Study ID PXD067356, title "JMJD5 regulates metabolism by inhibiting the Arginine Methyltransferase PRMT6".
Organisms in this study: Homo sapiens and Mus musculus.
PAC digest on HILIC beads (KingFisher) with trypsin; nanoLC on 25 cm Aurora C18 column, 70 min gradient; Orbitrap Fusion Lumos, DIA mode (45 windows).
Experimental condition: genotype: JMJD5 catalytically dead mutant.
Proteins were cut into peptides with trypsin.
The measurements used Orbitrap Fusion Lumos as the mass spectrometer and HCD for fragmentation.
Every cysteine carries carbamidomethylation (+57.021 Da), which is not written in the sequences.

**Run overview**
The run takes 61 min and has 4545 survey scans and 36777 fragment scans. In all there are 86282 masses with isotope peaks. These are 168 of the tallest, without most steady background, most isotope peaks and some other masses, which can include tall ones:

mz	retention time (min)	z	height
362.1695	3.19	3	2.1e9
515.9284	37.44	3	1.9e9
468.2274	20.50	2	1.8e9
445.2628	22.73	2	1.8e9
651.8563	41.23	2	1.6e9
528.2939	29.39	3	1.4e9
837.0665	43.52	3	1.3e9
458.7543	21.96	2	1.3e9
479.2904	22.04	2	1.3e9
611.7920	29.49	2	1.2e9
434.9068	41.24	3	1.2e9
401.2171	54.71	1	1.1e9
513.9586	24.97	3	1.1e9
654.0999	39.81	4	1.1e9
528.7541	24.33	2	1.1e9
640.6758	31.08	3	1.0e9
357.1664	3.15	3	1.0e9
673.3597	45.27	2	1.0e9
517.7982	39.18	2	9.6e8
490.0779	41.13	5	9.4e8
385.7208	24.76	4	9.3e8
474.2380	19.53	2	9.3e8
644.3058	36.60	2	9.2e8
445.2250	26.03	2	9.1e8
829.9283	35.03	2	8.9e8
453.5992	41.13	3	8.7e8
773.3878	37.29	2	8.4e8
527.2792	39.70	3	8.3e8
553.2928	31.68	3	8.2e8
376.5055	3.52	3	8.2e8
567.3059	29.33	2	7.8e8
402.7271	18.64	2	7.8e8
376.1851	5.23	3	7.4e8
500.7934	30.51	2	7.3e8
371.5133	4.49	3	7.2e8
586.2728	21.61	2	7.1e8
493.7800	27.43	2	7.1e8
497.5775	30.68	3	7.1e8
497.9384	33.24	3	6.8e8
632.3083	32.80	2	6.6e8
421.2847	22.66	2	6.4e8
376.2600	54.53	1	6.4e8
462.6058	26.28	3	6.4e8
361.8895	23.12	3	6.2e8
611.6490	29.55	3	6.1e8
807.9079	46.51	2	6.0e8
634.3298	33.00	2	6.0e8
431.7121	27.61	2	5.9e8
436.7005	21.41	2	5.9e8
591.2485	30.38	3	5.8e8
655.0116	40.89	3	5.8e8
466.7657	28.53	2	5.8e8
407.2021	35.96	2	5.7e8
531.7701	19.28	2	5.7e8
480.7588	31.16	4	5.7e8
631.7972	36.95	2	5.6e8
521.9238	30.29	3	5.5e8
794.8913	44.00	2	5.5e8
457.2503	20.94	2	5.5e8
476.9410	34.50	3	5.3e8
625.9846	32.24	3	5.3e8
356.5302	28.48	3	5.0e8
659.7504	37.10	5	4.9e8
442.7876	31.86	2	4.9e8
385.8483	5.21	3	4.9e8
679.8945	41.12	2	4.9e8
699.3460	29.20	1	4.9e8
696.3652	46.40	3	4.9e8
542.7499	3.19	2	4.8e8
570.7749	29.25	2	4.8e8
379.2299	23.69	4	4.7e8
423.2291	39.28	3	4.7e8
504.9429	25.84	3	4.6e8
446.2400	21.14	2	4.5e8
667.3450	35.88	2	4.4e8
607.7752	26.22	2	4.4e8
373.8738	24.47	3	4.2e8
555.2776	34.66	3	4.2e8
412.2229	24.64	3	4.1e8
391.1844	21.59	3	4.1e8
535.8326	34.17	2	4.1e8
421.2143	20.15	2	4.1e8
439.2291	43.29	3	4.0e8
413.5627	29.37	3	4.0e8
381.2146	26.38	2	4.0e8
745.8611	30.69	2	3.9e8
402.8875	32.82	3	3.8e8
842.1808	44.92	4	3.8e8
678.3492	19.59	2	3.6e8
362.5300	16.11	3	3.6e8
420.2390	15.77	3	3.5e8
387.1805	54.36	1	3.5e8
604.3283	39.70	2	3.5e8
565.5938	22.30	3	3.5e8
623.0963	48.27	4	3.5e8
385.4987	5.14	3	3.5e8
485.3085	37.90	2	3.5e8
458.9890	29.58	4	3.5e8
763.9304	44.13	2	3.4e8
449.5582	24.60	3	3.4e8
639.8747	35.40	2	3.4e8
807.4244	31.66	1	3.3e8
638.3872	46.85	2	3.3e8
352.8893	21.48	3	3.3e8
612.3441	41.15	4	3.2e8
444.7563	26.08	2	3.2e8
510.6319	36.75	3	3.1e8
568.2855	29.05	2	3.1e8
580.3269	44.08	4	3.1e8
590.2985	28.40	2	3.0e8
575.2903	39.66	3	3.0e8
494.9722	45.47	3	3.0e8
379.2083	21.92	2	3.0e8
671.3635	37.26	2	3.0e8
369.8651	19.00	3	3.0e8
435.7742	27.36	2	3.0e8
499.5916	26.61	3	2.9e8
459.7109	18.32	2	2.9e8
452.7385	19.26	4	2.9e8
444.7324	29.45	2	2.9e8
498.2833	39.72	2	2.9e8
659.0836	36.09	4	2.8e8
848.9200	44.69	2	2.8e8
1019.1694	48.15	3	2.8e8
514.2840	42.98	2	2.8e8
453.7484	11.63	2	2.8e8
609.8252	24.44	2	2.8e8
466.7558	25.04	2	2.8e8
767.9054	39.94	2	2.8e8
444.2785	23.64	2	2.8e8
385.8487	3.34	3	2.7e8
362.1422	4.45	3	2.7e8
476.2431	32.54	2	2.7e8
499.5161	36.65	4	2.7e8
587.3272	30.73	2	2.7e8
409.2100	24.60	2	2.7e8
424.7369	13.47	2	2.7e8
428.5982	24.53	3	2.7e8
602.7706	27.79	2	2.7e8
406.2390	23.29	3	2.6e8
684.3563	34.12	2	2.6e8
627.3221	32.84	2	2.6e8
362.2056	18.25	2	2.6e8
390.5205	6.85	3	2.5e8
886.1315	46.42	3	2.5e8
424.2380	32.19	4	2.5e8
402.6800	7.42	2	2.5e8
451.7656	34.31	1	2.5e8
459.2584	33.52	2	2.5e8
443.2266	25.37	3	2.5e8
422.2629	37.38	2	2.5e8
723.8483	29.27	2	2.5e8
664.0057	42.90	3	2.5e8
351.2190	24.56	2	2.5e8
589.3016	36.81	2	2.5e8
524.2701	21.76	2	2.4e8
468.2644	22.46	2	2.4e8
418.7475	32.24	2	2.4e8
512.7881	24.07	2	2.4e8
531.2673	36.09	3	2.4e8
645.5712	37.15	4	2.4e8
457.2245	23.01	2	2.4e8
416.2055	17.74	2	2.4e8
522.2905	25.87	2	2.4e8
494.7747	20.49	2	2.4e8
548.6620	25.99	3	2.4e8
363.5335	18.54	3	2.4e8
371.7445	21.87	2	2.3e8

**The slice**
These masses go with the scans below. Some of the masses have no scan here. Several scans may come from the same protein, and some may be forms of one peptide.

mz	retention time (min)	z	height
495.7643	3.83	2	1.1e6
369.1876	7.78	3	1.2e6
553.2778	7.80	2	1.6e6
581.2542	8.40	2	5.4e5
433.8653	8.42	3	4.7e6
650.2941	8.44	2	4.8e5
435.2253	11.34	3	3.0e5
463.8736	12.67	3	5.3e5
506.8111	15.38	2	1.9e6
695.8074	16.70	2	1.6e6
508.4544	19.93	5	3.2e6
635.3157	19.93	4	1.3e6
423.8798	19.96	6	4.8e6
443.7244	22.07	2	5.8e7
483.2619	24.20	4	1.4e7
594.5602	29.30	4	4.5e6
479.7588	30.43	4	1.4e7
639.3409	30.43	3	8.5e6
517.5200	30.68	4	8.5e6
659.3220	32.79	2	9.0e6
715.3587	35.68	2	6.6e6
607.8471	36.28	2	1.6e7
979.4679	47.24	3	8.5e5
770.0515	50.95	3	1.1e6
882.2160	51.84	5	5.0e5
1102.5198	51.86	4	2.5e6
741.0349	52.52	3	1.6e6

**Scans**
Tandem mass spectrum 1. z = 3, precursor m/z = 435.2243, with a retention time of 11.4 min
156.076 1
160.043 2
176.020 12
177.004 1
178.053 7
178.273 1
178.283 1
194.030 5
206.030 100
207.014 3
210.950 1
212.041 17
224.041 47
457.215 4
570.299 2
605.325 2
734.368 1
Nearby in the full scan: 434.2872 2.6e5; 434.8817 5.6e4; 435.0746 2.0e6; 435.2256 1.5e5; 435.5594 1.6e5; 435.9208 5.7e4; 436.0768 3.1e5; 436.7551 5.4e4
Fragment ions: y5 605.325; y6 +E 734.368; b3 +[Carbamyl]-RQE 457.215; b4 +L 570.299; b2-NH3++ 156.076
Potential peptides:
#1 [Carbamyl]-RQELESENKK 35%
#2 something unlisted 65%

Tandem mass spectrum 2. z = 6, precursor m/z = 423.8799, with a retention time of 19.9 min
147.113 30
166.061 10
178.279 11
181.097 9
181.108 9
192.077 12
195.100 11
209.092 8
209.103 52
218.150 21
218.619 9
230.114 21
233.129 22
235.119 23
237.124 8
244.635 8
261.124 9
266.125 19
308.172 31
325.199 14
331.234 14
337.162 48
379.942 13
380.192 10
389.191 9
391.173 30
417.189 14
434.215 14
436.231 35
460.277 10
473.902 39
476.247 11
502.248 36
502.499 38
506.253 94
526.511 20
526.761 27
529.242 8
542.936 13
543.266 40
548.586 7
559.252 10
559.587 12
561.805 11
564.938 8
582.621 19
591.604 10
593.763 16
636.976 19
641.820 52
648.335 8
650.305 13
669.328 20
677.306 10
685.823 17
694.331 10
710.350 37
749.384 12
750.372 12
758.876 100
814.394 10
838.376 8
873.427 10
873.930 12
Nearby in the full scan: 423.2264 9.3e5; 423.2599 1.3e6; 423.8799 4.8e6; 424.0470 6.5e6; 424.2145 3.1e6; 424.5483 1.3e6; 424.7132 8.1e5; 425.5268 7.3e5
Fragment ions: y1 +K 147.113; y2 +A 218.150; y3 +L 331.234; y4 +E 460.277; y10++ 561.805; y11++ +C 641.820; y12++ +H 710.350; y12+++ 473.902; y13++ +P 758.876; y13+++ 506.253; y15++ +TQ 873.427; y15+++ 582.621; y16+++ +Y 636.976; y17+++ +P 669.328; b3 +VAH 308.172; b4 +Q 436.231; b4++ 218.619; y14-NH3++ 814.394; internal-AH-CO 181.108; internal-AH 209.103; internal-TQ 230.114; internal-PY-CO 233.129; internal-PH 235.119; internal-PY 261.124; internal-HQ 266.125; internal-AHQ 337.162; internal-HEL 380.192; internal-AHQP 434.215; y15++ 13C 873.930
Potential peptides:
#1 VAHQPPYTQPHCSPRQGHELAK 99%

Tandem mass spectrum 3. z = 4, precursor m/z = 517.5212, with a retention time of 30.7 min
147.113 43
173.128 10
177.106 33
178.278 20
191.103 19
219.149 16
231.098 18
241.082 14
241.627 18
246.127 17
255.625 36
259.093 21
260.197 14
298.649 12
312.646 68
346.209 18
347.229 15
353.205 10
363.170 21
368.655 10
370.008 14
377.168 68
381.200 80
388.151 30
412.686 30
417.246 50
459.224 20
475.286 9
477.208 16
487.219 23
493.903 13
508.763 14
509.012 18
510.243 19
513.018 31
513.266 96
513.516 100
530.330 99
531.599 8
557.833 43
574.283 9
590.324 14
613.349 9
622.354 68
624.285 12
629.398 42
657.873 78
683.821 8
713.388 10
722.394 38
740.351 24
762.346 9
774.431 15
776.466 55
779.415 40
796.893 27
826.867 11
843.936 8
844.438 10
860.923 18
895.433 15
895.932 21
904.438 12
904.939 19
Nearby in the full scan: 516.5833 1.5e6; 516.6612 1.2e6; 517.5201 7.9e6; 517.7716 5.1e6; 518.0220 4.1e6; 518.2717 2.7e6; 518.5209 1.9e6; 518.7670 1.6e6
Fragment ions: y1 +K 147.113; y2 +L 260.197; y3 +S 347.229; y4 +Q 475.286; y7 +GEI 774.431; y10++ +ALR 557.833; y11++ +E 622.354; y12++ +A 657.873; y13++ +E 722.394; y14++ +N 779.415; y15++ +E 843.936; b3 +RSH 381.200; b3++ 191.103; b4 +E 510.243; b4++ 255.625; b5 +N 624.285; b5++ 312.646; b6++ +E 377.168; b7++ +A 412.686; b8++ +E 477.208; b13++ 740.351; b13+++ 493.903; b14++ +I 796.893; b14+++ 531.599; b15++ +Q 860.923; b15+++ 574.283; b16++ +S 904.438; y11-H2O++ 613.349; y13-H2O++ 713.388; b6-NH3++ 368.655; b16-H2O++ 895.433; b16-NH3++ 895.932; a3 353.205; parent-H2O++++ 513.018; parent-NH3++++ 513.266; parent-NH3++++ 13C 513.516; y15++ 13C 844.438; b16++ 13C 904.939
Potential peptides:
#1 RSHENEAEALRGEIQSLK 99%
Probable second peptide in the scan: EEFVLAAQK/2 at m/z 517.78, with b2 259.093; y3 346.209; y4 417.246; y5 530.330; y6 629.398; y7 776.466

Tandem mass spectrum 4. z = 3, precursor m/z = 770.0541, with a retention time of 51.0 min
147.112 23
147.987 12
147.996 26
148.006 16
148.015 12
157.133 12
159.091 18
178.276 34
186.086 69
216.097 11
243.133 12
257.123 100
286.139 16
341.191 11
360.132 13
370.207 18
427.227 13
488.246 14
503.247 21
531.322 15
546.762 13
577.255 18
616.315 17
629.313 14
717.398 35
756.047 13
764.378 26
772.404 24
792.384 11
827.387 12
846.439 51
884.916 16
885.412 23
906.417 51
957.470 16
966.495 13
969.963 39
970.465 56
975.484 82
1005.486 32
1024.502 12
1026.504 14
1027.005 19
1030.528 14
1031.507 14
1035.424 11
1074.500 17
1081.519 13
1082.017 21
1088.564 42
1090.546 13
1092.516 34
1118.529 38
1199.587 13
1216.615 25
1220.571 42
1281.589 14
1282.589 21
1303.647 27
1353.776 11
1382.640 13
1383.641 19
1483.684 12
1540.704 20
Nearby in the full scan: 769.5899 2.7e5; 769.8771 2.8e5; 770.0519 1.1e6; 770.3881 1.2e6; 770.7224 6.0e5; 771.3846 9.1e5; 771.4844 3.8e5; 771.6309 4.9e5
Fragment ions: y1 +K 147.112; y4 +LRD 531.322; y5 +W 717.398; y6 +E 846.439; y7 +E 975.484; y7++ 488.246; y8 +L 1088.564; y9 +Q 1216.615; y10 +S 1303.647; b3 +[Carbamyl]-GMQ 360.132; b5 +IR 629.313; b6 +Y 792.384; b7 +N 906.417; b8 +V 1005.486; b8++ 503.247; b9 +S 1092.516; b9++ 546.762; b10 +Q 1220.571; b17++ 1081.519; y7-H2O 957.470; y9-NH3 1199.587; y15-NH3++ 966.495; y16-NH3++ 1030.528; b9-H2O 1074.500; parent-NH3+++ 764.378; internal-SQ 216.097; internal-LE 243.133; W immonium 159.091; b17++ 13C 1082.017
Potential peptides:
#1 [Carbamyl]-GMQIRYNVSQLEEWLRDK 80%
#2 something unlisted 20%

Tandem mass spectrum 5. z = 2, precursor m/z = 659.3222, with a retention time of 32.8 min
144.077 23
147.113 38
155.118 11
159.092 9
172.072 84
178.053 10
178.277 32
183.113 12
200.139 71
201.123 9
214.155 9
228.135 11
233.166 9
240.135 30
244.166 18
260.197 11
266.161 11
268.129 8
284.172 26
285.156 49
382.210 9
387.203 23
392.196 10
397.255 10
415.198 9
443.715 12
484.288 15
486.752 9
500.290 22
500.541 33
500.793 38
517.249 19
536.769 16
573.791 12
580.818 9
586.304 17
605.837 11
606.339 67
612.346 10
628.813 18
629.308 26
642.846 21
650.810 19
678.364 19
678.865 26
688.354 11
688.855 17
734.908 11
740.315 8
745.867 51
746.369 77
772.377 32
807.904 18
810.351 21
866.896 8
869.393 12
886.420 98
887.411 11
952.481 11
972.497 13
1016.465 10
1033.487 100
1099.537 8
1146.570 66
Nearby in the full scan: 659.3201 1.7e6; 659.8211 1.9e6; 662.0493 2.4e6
Fragment ions: y1 +K 147.113; y2 +H 284.172; y3 +L 397.255; y4 +S 484.288; y5 +Q 612.346; y6 +C 772.377; y7 +N 886.420; y7++ 443.715; y8 +F 1033.487; y8++ 517.249; y9 +L 1146.570; y9++ 573.791; b1 +[Carbamyl]-Q 172.072; b2 +L 285.156; y2-H2O 266.161; y7-NH3 869.393; b2-NH3 268.129; b3-NH3 415.198; b8-H2O 1016.465; a1 144.077; parent-NH3++ 650.810; internal-SL-H2O 183.113; internal-SL 201.123
Potential peptides:
#1 [Carbamyl]-QLFNCQSLHK 85%
#2 something unlisted 15%

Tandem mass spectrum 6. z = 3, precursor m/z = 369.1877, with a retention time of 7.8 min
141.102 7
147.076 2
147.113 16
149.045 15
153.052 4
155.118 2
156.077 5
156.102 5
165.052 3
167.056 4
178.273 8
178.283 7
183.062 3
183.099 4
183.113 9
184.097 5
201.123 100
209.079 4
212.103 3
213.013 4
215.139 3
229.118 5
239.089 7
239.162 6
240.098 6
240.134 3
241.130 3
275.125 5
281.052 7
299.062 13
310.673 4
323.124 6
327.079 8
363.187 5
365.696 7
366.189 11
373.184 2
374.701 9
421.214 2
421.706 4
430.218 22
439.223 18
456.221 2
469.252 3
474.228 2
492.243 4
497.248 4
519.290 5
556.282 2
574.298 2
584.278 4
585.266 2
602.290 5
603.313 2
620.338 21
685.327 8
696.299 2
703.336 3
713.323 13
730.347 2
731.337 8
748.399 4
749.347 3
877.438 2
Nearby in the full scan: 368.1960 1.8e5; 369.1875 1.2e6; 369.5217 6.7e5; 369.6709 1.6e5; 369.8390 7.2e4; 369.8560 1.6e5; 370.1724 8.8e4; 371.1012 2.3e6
Fragment ions: y1 +K 147.113; y3 +SE 363.187; y4 +R 519.290; y5 +T 620.338; y5++ 310.673; y6 +Q 748.399; y6++ 374.701; y7 +E 877.438; y7++ 439.223; b2 +DL 229.118; y5-NH3 603.313; y6-H2O++ 365.696; y6-NH3++ 366.189; y7-H2O++ 430.218; a2 201.123; internal-RSE 373.184; internal-TRSE 474.228
Potential peptides:
#1 DLEQTRSEK 99%

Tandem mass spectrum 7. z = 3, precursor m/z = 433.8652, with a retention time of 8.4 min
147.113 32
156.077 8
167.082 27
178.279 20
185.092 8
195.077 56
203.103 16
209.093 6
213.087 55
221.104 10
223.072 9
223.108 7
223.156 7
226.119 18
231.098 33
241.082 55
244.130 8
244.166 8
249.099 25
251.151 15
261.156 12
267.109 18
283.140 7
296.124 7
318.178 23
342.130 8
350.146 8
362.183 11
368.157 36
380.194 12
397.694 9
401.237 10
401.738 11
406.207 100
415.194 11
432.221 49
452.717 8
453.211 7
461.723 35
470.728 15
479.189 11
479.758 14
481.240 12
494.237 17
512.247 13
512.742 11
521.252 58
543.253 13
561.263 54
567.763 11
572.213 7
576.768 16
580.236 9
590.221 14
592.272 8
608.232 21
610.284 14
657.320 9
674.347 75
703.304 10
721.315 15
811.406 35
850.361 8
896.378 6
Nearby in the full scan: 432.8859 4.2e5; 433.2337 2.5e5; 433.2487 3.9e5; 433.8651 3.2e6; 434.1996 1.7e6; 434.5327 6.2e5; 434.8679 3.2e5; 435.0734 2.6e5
Fragment ions: y1 +K 147.113; y2 +N 261.156; y3 +G 318.178; y4 +N 432.221; y5 +E 561.263; y6 +L 674.347; y7 +H 811.406; y7++ 406.207; y8++ +E 470.728; y9++ +T 521.252; y2-NH3 244.130; y4-NH3 415.194; y5-H2O 543.253; y6-NH3 657.320; y7-NH3++ 397.694; y8-H2O++ 461.723; y9-H2O++ 512.247; y9-NH3++ 512.742; y10-H2O++ 576.768; b2-H2O 241.082; b3-H2O 342.130; b5-H2O 608.232; b6-H2O 721.315; b7-H2O 850.361; a2 231.098; internal-HL-CO 223.156; internal-EH-H2O 249.099; internal-HL 251.151; internal-EH 267.109; internal-TEH-H2O 350.146; internal-EHL-H2O 362.183; internal-TEH 368.157; internal-EHL 380.194; internal-TEHL 481.240; internal-HLEN 494.237
Potential peptides:
#1 EETEHLENGNK 99%

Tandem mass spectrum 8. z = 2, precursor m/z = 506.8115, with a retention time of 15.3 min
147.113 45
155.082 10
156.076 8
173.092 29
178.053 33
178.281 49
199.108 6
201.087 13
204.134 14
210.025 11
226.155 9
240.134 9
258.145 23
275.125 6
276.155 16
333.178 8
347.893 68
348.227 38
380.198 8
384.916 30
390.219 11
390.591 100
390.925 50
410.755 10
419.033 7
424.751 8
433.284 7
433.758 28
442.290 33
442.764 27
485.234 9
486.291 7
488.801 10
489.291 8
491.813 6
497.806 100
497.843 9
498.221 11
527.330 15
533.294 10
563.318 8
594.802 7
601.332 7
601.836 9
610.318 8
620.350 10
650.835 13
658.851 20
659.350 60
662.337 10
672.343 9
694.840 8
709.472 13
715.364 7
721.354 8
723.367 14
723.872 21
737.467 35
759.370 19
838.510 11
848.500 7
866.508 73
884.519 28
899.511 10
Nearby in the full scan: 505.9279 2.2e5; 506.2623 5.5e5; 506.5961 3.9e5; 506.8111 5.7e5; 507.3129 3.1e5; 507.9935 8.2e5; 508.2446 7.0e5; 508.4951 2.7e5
Fragment ions: no ion series assigned
Potential peptides: unknown

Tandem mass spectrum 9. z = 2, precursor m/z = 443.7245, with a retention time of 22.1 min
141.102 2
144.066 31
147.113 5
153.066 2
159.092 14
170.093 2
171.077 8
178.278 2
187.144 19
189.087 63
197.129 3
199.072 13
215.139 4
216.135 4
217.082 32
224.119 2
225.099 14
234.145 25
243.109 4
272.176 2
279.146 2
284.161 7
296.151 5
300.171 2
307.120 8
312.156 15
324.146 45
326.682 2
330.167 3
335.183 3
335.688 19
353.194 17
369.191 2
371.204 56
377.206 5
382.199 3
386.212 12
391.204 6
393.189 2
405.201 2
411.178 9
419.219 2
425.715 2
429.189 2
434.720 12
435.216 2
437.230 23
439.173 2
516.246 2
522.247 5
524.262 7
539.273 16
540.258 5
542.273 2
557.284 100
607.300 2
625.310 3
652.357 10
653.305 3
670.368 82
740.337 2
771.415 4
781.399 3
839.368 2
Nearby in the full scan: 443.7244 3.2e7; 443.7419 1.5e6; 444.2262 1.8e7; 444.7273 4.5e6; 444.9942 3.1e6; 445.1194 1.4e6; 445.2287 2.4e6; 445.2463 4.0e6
Fragment ions: y1 +K 147.113; y2 +S 234.145; y3 +H 371.204; y4 +W 557.284; y4++ 279.146; y5 +L 670.368; y5++ 335.688; y6 +T 771.415; y6++ 386.212; b2 +DT 217.082; b3 +L 330.167; b4 +W 516.246; b5 +H 653.305; b6 +S 740.337; y2-H2O 216.135; y3-H2O 353.194; y4-H2O 539.273; y4-NH3 540.258; y5-H2O 652.357; y5-H2O++ 326.682; y6-H2O++ 377.206; b2-H2O 199.072; b3-H2O 312.156; a2 189.087; a5 625.310; parent-H2O++ 434.720; parent-NH3++ 435.216; internal-TL-CO 187.144; internal-TL-H2O 197.129; internal-TL 215.139; internal-HS 225.099; internal-LW-CO 272.176; internal-WH-CO 296.151; internal-LW 300.171; internal-WH 324.146; internal-WHS 411.178; internal-LWH 437.230; internal-LWHS 524.262; W immonium 159.092
Potential peptides:
#1 DTLWHSK 99%

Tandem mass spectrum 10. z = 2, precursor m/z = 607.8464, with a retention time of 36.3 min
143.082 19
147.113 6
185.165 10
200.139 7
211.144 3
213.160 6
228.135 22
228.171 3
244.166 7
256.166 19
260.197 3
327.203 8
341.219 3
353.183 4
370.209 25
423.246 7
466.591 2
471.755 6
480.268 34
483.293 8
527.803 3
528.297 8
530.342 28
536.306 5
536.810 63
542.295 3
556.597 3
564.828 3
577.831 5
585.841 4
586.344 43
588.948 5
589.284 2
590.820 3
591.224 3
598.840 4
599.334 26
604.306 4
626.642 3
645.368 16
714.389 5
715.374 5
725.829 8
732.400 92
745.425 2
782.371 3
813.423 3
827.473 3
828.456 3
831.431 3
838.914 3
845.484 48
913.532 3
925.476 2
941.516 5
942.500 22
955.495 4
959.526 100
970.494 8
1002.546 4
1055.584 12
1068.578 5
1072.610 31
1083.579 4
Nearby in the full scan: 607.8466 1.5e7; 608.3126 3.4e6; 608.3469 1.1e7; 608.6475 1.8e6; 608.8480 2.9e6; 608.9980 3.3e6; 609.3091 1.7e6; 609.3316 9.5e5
Fragment ions: y1 +K 147.113; y2 +L 260.197; y4 +NR 530.342; y5 +D 645.368; y6 +S 732.400; y7 +L 845.484; y7++ 423.246; y8 +N 959.526; y8++ 480.268; y9 +I 1072.610; y9++ 536.810; b1 +[Carbamyl]-V 143.082; b2 +I 256.166; b3 +N 370.209; b4 +L 483.293; b8 955.495; b9 +L 1068.578; y6-H2O 714.389; y6-NH3 715.374; y7-H2O 827.473; y7-NH3 828.456; y8-H2O 941.516; y8-NH3 942.500; y8-NH3++ 471.755; y9-NH3 1055.584; y9-H2O++ 527.803; y9-NH3++ 528.297; b3-NH3 353.183; b7-NH3 782.371; a2 228.171; parent-H2O++ 598.840; parent-NH3++ 599.334; internal-IN-CO 200.139; internal-IN 228.135; internal-INL 341.219
Potential peptides:
#1 [Carbamyl]-VINLSDNRLK 70%
#2 something unlisted 30%

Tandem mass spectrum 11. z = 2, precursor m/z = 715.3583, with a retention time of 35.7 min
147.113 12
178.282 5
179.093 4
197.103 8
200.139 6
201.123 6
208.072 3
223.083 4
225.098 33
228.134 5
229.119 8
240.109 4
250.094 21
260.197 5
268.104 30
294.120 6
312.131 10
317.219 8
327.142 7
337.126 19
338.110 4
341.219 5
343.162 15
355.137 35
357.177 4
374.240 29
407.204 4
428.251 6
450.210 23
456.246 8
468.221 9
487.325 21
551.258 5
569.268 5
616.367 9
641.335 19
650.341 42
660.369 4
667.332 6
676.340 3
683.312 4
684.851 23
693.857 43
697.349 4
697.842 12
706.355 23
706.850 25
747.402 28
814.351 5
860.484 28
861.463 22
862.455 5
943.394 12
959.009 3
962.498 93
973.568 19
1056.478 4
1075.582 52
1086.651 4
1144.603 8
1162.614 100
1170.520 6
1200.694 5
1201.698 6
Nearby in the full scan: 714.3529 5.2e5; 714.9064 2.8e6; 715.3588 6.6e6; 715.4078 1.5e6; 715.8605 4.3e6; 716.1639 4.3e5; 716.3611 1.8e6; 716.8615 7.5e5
Fragment ions: y1 +K 147.113; y2 +L 260.197; y3 +G 317.219; y4 +G 374.240; y5 +I 487.325; y6 +E 616.367; y7 +M 747.402; y9 +TN 962.498; y10 +I 1075.582; y11 +S 1162.614; y12++ +H 650.341; b2 +[Carbamyl]-SH 268.104; b3 +S 355.137; b4 +I 468.221; b5 +T 569.268; b6 +N 683.312; b7 +M 814.351; b8 +E 943.394; b9 +I 1056.478; b11 +GG 1170.520; y11-H2O 1144.603; y12-H2O++ 641.335; b2-H2O 250.094; b3-H2O 337.126; b4-H2O 450.210; b5-H2O 551.258; a2 240.109; a3 327.142; parent-H2O++ 706.355; parent-NH3++ 706.850; internal-HS-CO 197.103; internal-SI 201.123; internal-HS 225.098; internal-IGG 228.134; internal-IGGL 341.219; internal-EIGG 357.177
Potential peptides:
#1 [Carbamyl]-SHSITNMEIGGLK 90%

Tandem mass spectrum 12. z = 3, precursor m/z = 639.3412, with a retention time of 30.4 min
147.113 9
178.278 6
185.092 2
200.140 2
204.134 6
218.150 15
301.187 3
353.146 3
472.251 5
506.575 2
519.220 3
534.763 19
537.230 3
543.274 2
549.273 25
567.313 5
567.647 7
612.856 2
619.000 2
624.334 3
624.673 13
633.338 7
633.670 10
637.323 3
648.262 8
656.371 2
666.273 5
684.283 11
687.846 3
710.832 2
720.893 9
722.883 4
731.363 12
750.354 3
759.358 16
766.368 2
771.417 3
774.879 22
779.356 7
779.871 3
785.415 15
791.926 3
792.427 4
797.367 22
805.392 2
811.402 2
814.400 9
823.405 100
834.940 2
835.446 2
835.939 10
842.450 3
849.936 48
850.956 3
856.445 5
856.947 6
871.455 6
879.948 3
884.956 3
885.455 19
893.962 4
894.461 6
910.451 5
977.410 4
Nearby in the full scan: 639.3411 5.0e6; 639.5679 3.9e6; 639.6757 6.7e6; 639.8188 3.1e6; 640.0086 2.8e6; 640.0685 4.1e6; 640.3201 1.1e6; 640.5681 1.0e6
Fragment ions: y1 +K 147.113; y2 +A 218.150; y7 805.392; y12++ 722.883; b4 472.251; b10++ 612.856; b11++ +S 656.371; b12++ +E 720.893; b13++ +E 785.415; b14++ +E 849.936; b15++ +A 885.455; y2-H2O 200.140; parent-H2O+++ 633.338; parent-NH3+++ 633.670
Potential peptides:
#1 LRSDLERLQLSEEEAK 99%

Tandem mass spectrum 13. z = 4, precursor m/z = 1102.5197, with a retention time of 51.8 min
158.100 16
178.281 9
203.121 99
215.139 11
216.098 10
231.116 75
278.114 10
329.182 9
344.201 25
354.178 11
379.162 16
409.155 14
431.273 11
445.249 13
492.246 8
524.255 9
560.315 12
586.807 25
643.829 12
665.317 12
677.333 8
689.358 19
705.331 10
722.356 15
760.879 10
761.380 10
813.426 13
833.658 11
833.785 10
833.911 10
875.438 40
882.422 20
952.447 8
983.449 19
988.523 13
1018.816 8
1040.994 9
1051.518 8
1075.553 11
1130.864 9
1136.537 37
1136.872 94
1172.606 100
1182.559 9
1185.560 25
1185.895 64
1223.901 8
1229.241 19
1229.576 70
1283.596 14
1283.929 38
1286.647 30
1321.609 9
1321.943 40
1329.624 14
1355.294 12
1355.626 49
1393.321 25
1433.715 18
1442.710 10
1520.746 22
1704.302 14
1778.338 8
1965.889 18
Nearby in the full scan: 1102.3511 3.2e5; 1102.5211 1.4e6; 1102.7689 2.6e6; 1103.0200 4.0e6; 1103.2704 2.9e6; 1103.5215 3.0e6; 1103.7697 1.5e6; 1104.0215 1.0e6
Fragment ions: y3 +QRK 431.273; y4 +E 560.315; y5 +E 689.358; y6 +W 875.438; y7 +L 988.523; y8 +S 1075.553; y9 +P 1172.606; y9++ 586.807; y10 +N 1286.647; y10++ 643.829; y11 +F 1433.715; y12 +S 1520.746; y12++ 760.879; y14++ +NE 882.422; y16 +SD 1965.889; y16++ 983.449; y25+++ 1018.816; y28++ +PQQ 1704.302; y28+++ 1136.537; y29+++ +F 1185.560; y30+++ +M 1229.241; y31+++ +Y 1283.596; y32+++ +N 1321.609; y33+++ +T 1355.294; b2 +MV 231.116; b3 +L 344.201; b4 +T 445.249; b6 +NY 722.356; b6-NH3 705.331; a2 203.121; internal-LT 215.139; internal-TN 216.098; internal-NY 278.114; internal-LTN 329.182; internal-PQQ 354.178; internal-TNY 379.162; internal-NYM 409.155; internal-LTNY 492.246; y12++ 13C 761.380; y28+++ 13C 1136.872; y29+++ 13C 1185.895; y30+++ 13C 1229.576; y31+++ 13C 1283.929; y32+++ 13C 1321.943; y33+++ 13C 1355.626
Potential peptides:
#1 MVLTNYMFPQQPRTEDVMFISDNESFNPSLWEEQRK 99%

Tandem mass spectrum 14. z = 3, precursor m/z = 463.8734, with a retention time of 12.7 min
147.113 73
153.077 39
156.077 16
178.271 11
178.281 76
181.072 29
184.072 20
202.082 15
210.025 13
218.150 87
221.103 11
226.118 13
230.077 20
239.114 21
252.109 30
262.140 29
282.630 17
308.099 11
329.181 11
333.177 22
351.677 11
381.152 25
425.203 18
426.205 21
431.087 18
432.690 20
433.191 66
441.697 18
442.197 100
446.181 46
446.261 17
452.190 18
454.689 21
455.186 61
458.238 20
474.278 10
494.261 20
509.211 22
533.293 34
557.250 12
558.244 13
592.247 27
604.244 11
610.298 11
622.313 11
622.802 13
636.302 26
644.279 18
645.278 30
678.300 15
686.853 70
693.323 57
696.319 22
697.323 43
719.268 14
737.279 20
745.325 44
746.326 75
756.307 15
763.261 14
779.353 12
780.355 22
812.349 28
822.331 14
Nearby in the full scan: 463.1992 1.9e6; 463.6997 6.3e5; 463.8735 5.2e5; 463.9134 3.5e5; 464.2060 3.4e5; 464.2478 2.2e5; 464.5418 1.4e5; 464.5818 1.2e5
Fragment ions: no ion series assigned
Potential peptides: unassigned

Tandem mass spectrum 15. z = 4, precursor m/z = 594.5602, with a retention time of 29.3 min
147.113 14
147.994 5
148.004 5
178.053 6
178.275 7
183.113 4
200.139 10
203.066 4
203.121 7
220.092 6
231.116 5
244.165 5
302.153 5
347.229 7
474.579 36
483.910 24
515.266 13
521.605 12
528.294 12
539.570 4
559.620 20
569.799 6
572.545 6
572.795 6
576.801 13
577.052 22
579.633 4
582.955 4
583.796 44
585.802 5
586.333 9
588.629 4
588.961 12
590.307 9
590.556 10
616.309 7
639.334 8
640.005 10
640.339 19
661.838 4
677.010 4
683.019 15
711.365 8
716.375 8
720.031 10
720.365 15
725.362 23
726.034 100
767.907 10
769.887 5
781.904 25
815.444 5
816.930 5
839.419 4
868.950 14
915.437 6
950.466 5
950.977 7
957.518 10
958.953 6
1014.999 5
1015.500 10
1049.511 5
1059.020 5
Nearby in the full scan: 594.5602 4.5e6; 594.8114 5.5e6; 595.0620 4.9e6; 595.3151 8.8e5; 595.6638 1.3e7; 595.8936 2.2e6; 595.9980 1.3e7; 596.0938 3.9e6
Fragment ions: y1 +K 147.113; y3 +SL 347.229; y5 +YE 639.334; y14++ 816.930; y16+++ +ER 640.005; y17+++ +E 683.019; y18+++ +E 726.034; y19++++ +K 576.801; b2 +AK 200.139; b15++ 868.950; b15+++ 579.633; b17++ +YE 1014.999; b17+++ 677.010; b2-NH3 183.113; b6-H2O 725.362; b18-H2O++ 1049.511; parent-NH3++++ 590.307; y19++++ 13C 577.052; parent-NH3++++ 13C 590.556; y16+++ 13C 640.339; b17++ 13C 1015.500
Potential peptides:
#1 AKEEERPQIRGAELEYESLK 90%

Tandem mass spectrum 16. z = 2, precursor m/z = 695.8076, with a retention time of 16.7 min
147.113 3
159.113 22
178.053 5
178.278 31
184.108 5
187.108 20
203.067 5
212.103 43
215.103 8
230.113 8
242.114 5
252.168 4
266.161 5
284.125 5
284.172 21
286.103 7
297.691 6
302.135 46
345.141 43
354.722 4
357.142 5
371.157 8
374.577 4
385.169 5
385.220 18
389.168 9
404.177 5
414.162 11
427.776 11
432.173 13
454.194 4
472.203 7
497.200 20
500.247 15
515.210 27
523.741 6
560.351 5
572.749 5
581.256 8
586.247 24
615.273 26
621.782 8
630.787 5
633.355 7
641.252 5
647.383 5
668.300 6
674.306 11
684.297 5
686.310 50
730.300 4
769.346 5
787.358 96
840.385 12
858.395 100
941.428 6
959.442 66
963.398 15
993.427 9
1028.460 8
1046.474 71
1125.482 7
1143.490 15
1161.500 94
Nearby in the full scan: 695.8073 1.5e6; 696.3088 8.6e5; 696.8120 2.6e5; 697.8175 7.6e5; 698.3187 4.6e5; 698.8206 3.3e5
Fragment ions: y1 +K 147.113; y2 +H 284.172; y3 +T 385.220; y4 +D 500.247; y5 +D 615.273; y6 +A 686.310; y7 +T 787.358; y8 +A 858.395; y9 +T 959.442; y10 +S 1046.474; y10++ 523.741; y11 +D 1161.500; y11++ 581.256; y12++ +V 630.787; b2 +[Carbamyl]-SV 230.113; b3 +D 345.141; b4 +S 432.173; y2-H2O 266.161; y6-H2O 668.300; y7-H2O 769.346; y8-H2O 840.385; y9-H2O 941.428; y10-H2O 1028.460; y11-H2O 1143.490; y12-H2O++ 621.782; b2-H2O 212.103; b4-H2O 414.162; b5-H2O 515.210; b6-H2O 586.247; a4 404.177; internal-VD-CO 187.108; internal-DS 203.067; internal-VD 215.103; internal-VDS-H2O 284.125; internal-VDS 302.135
Potential peptides:
#1 [Carbamyl]-SVDSTATADDTHK 90%

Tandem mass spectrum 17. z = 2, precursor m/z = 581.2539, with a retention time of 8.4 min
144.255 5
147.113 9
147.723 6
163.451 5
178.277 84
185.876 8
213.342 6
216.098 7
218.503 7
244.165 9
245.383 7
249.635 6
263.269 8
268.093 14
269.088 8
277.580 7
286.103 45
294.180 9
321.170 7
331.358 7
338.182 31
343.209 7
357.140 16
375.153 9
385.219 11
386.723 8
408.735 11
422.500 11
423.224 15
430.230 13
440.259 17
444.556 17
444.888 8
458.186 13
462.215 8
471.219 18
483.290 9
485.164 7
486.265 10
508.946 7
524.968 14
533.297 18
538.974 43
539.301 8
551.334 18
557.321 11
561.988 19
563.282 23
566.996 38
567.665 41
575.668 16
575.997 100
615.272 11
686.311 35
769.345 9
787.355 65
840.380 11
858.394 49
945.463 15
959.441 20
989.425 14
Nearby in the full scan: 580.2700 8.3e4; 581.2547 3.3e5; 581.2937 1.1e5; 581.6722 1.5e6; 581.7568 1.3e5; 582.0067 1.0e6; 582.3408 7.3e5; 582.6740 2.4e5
Against scan 16, this peptide measures about 229.11 Da lighter. The peaks in common include that scan's y1, y3, y5, y6, y7, y8 and y9.
Fragment ions: y1 +K 147.113; y3 +TH 385.219; y5 +DD 615.272; y6 +A 686.311; y7 +T 787.355; y8 +A 858.394; y9 +T 959.441; b4 375.153; y7-H2O 769.345; y8-H2O 840.380; y9-H2O++ 471.219; b3-H2O 286.103; b4-H2O 357.140; b5-H2O 458.186
Potential peptides:
#1 DSTATADDTHK 99%

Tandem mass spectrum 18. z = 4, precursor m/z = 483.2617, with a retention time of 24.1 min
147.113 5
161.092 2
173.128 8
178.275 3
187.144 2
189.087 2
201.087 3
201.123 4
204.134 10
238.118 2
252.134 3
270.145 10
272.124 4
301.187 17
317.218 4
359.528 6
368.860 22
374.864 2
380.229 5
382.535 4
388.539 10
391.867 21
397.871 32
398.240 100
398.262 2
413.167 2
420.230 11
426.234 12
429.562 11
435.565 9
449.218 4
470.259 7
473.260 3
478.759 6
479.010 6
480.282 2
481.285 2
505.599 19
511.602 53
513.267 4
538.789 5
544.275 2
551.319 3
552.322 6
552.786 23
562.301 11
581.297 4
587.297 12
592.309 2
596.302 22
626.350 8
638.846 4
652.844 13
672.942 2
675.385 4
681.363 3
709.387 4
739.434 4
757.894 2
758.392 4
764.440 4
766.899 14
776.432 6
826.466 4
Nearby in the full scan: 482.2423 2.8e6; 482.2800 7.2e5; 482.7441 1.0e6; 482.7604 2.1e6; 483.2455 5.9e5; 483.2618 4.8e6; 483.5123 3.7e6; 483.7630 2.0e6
Fragment ions: y1 +K 147.113; y2 +G 204.134; y3 +P 301.187; y4 +P 398.240; y5 +D 513.267; y6 +L 626.350; y7 +L 739.434; y8 +S 826.466; b10++ 552.786; b10+++ 368.860; b11++ +S 596.302; b11+++ 397.871; b12++ +L 652.844; b12+++ 435.565; b13++ +L 709.387; b13+++ 473.260; b14++ +D 766.899; b14+++ 511.602; y4-H2O 380.229; y11-H2O++ 581.297; b10-NH3++ 544.275; b11-H2O++ 587.297; b14-H2O++ 757.894; b14-NH3++ 758.392; parent-H2O++++ 478.759; parent-NH3++++ 479.010; internal-SL-CO 173.128; internal-SL 201.123; internal-PPG 252.134
Potential peptides:
#1 RPNARVGSEHSLLDPPGK 90%

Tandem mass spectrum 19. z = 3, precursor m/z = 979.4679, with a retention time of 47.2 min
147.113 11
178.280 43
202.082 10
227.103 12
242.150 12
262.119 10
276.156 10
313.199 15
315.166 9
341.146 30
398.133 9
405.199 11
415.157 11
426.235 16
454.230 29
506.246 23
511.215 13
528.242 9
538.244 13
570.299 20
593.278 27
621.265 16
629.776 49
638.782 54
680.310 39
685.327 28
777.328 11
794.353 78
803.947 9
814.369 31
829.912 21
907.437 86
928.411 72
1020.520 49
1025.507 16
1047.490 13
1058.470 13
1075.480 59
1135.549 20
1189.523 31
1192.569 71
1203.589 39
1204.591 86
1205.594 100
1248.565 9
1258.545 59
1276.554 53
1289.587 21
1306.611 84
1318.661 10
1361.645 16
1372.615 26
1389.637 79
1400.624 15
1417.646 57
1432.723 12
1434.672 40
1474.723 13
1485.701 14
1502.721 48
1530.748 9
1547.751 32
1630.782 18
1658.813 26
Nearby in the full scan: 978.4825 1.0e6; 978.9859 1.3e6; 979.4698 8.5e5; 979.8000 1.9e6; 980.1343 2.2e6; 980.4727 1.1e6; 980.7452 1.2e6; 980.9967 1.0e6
Fragment ions: y1 +K 147.113; y2 +E 276.156; y3 +E 405.199; y4 +T 506.246; y5 +S 593.278; y6 +S 680.310; y7 +N 794.353; y8 +L 907.437; y9 +I 1020.520; y10 +D 1135.549; y11 +G 1192.569; y12 +N 1306.611; y13 +Q 1434.672; y14 +L 1547.751; y22++ 1248.565; b2 +[Carbamyl]-IR 313.199; b4 +QE 570.299; b5 +D 685.327; b6 +E 814.369; b7 +N 928.411; b8 +F 1075.480; b8++ 538.244; b9 +N 1189.523; b10 +S 1276.554; b10++ 638.782; b11 +L 1389.637; b12 +L 1502.721; b13 +Q 1630.782; y7-NH3 777.328; y12-NH3 1289.587; y13-NH3 1417.646; b10-H2O 1258.545; b10-H2O++ 629.776; b11-NH3 1372.615; b12-NH3 1485.701; a8 1047.490; a11 1361.645; a12 1474.723; internal-NS 202.082; internal-LQ 242.150; internal-NF 262.119; internal-NSL 315.166; internal-QNGD 415.157
Potential peptides:
#1 [Carbamyl]-IRQEDENFNSLLQNGDILNSSTEEK 70%
#2 something unlisted 30%

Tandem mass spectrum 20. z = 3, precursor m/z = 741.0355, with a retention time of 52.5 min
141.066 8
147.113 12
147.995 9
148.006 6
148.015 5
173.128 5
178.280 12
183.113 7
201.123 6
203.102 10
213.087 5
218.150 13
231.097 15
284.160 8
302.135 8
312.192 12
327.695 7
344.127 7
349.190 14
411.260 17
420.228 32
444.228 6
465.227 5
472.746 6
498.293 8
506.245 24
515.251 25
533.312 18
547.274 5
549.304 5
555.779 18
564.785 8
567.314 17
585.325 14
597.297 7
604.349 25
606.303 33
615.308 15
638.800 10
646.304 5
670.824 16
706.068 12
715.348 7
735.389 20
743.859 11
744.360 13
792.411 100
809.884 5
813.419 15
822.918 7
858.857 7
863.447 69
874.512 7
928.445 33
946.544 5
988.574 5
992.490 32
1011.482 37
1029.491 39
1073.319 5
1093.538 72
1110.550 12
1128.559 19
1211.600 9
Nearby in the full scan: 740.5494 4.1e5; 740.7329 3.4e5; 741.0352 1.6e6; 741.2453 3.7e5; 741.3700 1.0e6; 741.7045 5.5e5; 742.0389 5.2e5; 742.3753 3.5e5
Fragment ions: y1 +K 147.113; y2 +A 218.150; y3 +M 349.190; y4 +A 420.228; y5 +I 533.312; y6 +A 604.349; y7 +M 735.389; y8 +G 792.411; y9 +A 863.447; y10 +E 992.490; y11 +T 1093.538; y11++ 547.274; b3 +TPL 312.192; b4 +V 411.260; b5 +S 498.293; b6 +S 585.325; b8 +PM 813.419; b9 +D 928.445; b10 +T 1029.491; b11 +V 1128.559; y2-NH3 201.123; y16-H2O++ 809.884; b6-H2O 567.314; b10-H2O 1011.482; b11-H2O 1110.550; b12-H2O 1211.600; internal-TE-CO 203.102; internal-TE-H2O 213.087; internal-TE 231.097; internal-TEA 302.135; internal-PMD 344.127
Potential peptides:
#1 TPLVSSPMDTVTEAGMAIAMAK 60%
#2 PTLVSSPMDTVTEAGMAIAMAK 40%

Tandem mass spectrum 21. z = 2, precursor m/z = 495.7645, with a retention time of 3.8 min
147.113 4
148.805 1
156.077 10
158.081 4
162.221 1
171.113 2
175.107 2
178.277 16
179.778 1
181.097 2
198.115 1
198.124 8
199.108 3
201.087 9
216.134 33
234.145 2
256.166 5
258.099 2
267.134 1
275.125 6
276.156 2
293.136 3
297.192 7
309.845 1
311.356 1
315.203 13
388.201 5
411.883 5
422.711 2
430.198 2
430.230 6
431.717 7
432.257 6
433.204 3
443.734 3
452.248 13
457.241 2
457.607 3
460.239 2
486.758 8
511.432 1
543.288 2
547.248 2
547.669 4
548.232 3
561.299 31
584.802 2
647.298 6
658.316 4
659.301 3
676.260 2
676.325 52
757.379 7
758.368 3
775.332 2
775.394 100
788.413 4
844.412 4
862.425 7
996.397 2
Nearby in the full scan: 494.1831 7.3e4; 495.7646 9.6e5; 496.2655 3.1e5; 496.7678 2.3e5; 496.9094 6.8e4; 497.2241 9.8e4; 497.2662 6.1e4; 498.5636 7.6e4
Fragment ions: y1 +K 147.113; y2 +E 276.156; y3 +R 432.257; y4 +E 561.299; y5 +D 676.325; y6 +V 775.394; y6++ 388.201; y7++ +K 452.248; b2 +SK 216.134; b3 +V 315.203; b4 +D 430.230; b7 +ERE 844.412; b7++ 422.711; y4-H2O 543.288; y5-H2O 658.316; y5-NH3 659.301; y6-H2O 757.379; y6-NH3 758.368; y7-NH3++ 443.734; b2-H2O 198.124; b2-NH3 199.108; b3-H2O 297.192; parent-H2O++ 486.758
Potential peptides:
#1 SKVDEREK 99%

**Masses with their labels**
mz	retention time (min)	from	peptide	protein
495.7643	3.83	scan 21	SKVDEREK	ERBIN
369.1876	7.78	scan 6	DLEQTRSEK	MYO5A
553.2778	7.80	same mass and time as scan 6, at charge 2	DLEQTRSEK	MYO5A
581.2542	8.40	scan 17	DSTATADDTHK	ERBIN
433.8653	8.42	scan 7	EETEHLENGNK	ERBIN
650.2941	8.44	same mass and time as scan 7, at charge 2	EETEHLENGNK	ERBIN
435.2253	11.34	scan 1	[Carbamyl]-RQELESENKK (only a guess)	MYO5A (or a close relative), if the peptide is right
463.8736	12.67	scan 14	no label	-
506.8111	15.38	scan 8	no label	-
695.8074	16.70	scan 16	[Carbamyl]-SVDSTATADDTHK	ERBIN
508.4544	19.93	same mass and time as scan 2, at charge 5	VAHQPPYTQPHCSPRQGHELAK	ERBIN
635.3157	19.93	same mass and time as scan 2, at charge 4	VAHQPPYTQPHCSPRQGHELAK	ERBIN
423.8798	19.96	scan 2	VAHQPPYTQPHCSPRQGHELAK	ERBIN
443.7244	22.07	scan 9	DTLWHSK	ERBIN
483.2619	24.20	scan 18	RPNARVGSEHSLLDPPGK	ERBIN
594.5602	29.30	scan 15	AKEEERPQIRGAELEYESLK	MYO5A
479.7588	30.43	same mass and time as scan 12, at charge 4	LRSDLERLQLSEEEAK	MYO5A
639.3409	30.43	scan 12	LRSDLERLQLSEEEAK	MYO5A
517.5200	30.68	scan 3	RSHENEAEALRGEIQSLK	MYO5A
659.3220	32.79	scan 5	[Carbamyl]-QLFNCQSLHK	ERBIN
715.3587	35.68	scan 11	[Carbamyl]-SHSITNMEIGGLK	ERBIN
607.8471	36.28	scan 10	[Carbamyl]-VINLSDNRLK (uncertain)	ERBIN (or a close relative), if the peptide is right
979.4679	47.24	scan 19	[Carbamyl]-IRQEDENFNSLLQNGDILNSSTEEK (uncertain)	ERBIN, if the peptide is right
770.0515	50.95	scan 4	[Carbamyl]-GMQIRYNVSQLEEWLRDK (uncertain)	MYO5A, if the peptide is right
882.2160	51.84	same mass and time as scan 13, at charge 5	MVLTNYMFPQQPRTEDVMFISDNESFNPSLWEEQRK	ERBIN
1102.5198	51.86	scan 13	MVLTNYMFPQQPRTEDVMFISDNESFNPSLWEEQRK	ERBIN
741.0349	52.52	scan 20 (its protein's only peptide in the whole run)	TPLVSSPMDTVTEAGMAIAMAK (uncertain)	Impdh2, if the peptide is right (rests on one peptide)

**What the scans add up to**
- Scans 2, 5, 7, 9, 11, 13, 16, 17, 18 and 21: 10 peptides of Erbin (ERBIN, Q96RT1). These scans cover residues 64-73, 420-455, 544-551, 747-759, 802-812, 870-882, 989-995, 1172-1189 and 1298-1319 of its 1412 residues. Scans 10 and 19 may belong here too.
- Scans 3, 6, 12 and 15: 4 peptides of Unconventional myosin-Va (MYO5A, Q9Y4I1). These scans cover residues 964-979, 998-1006, 1188-1207 and 1358-1375 of its 1855 residues. Scans 1 and 4 may belong here too.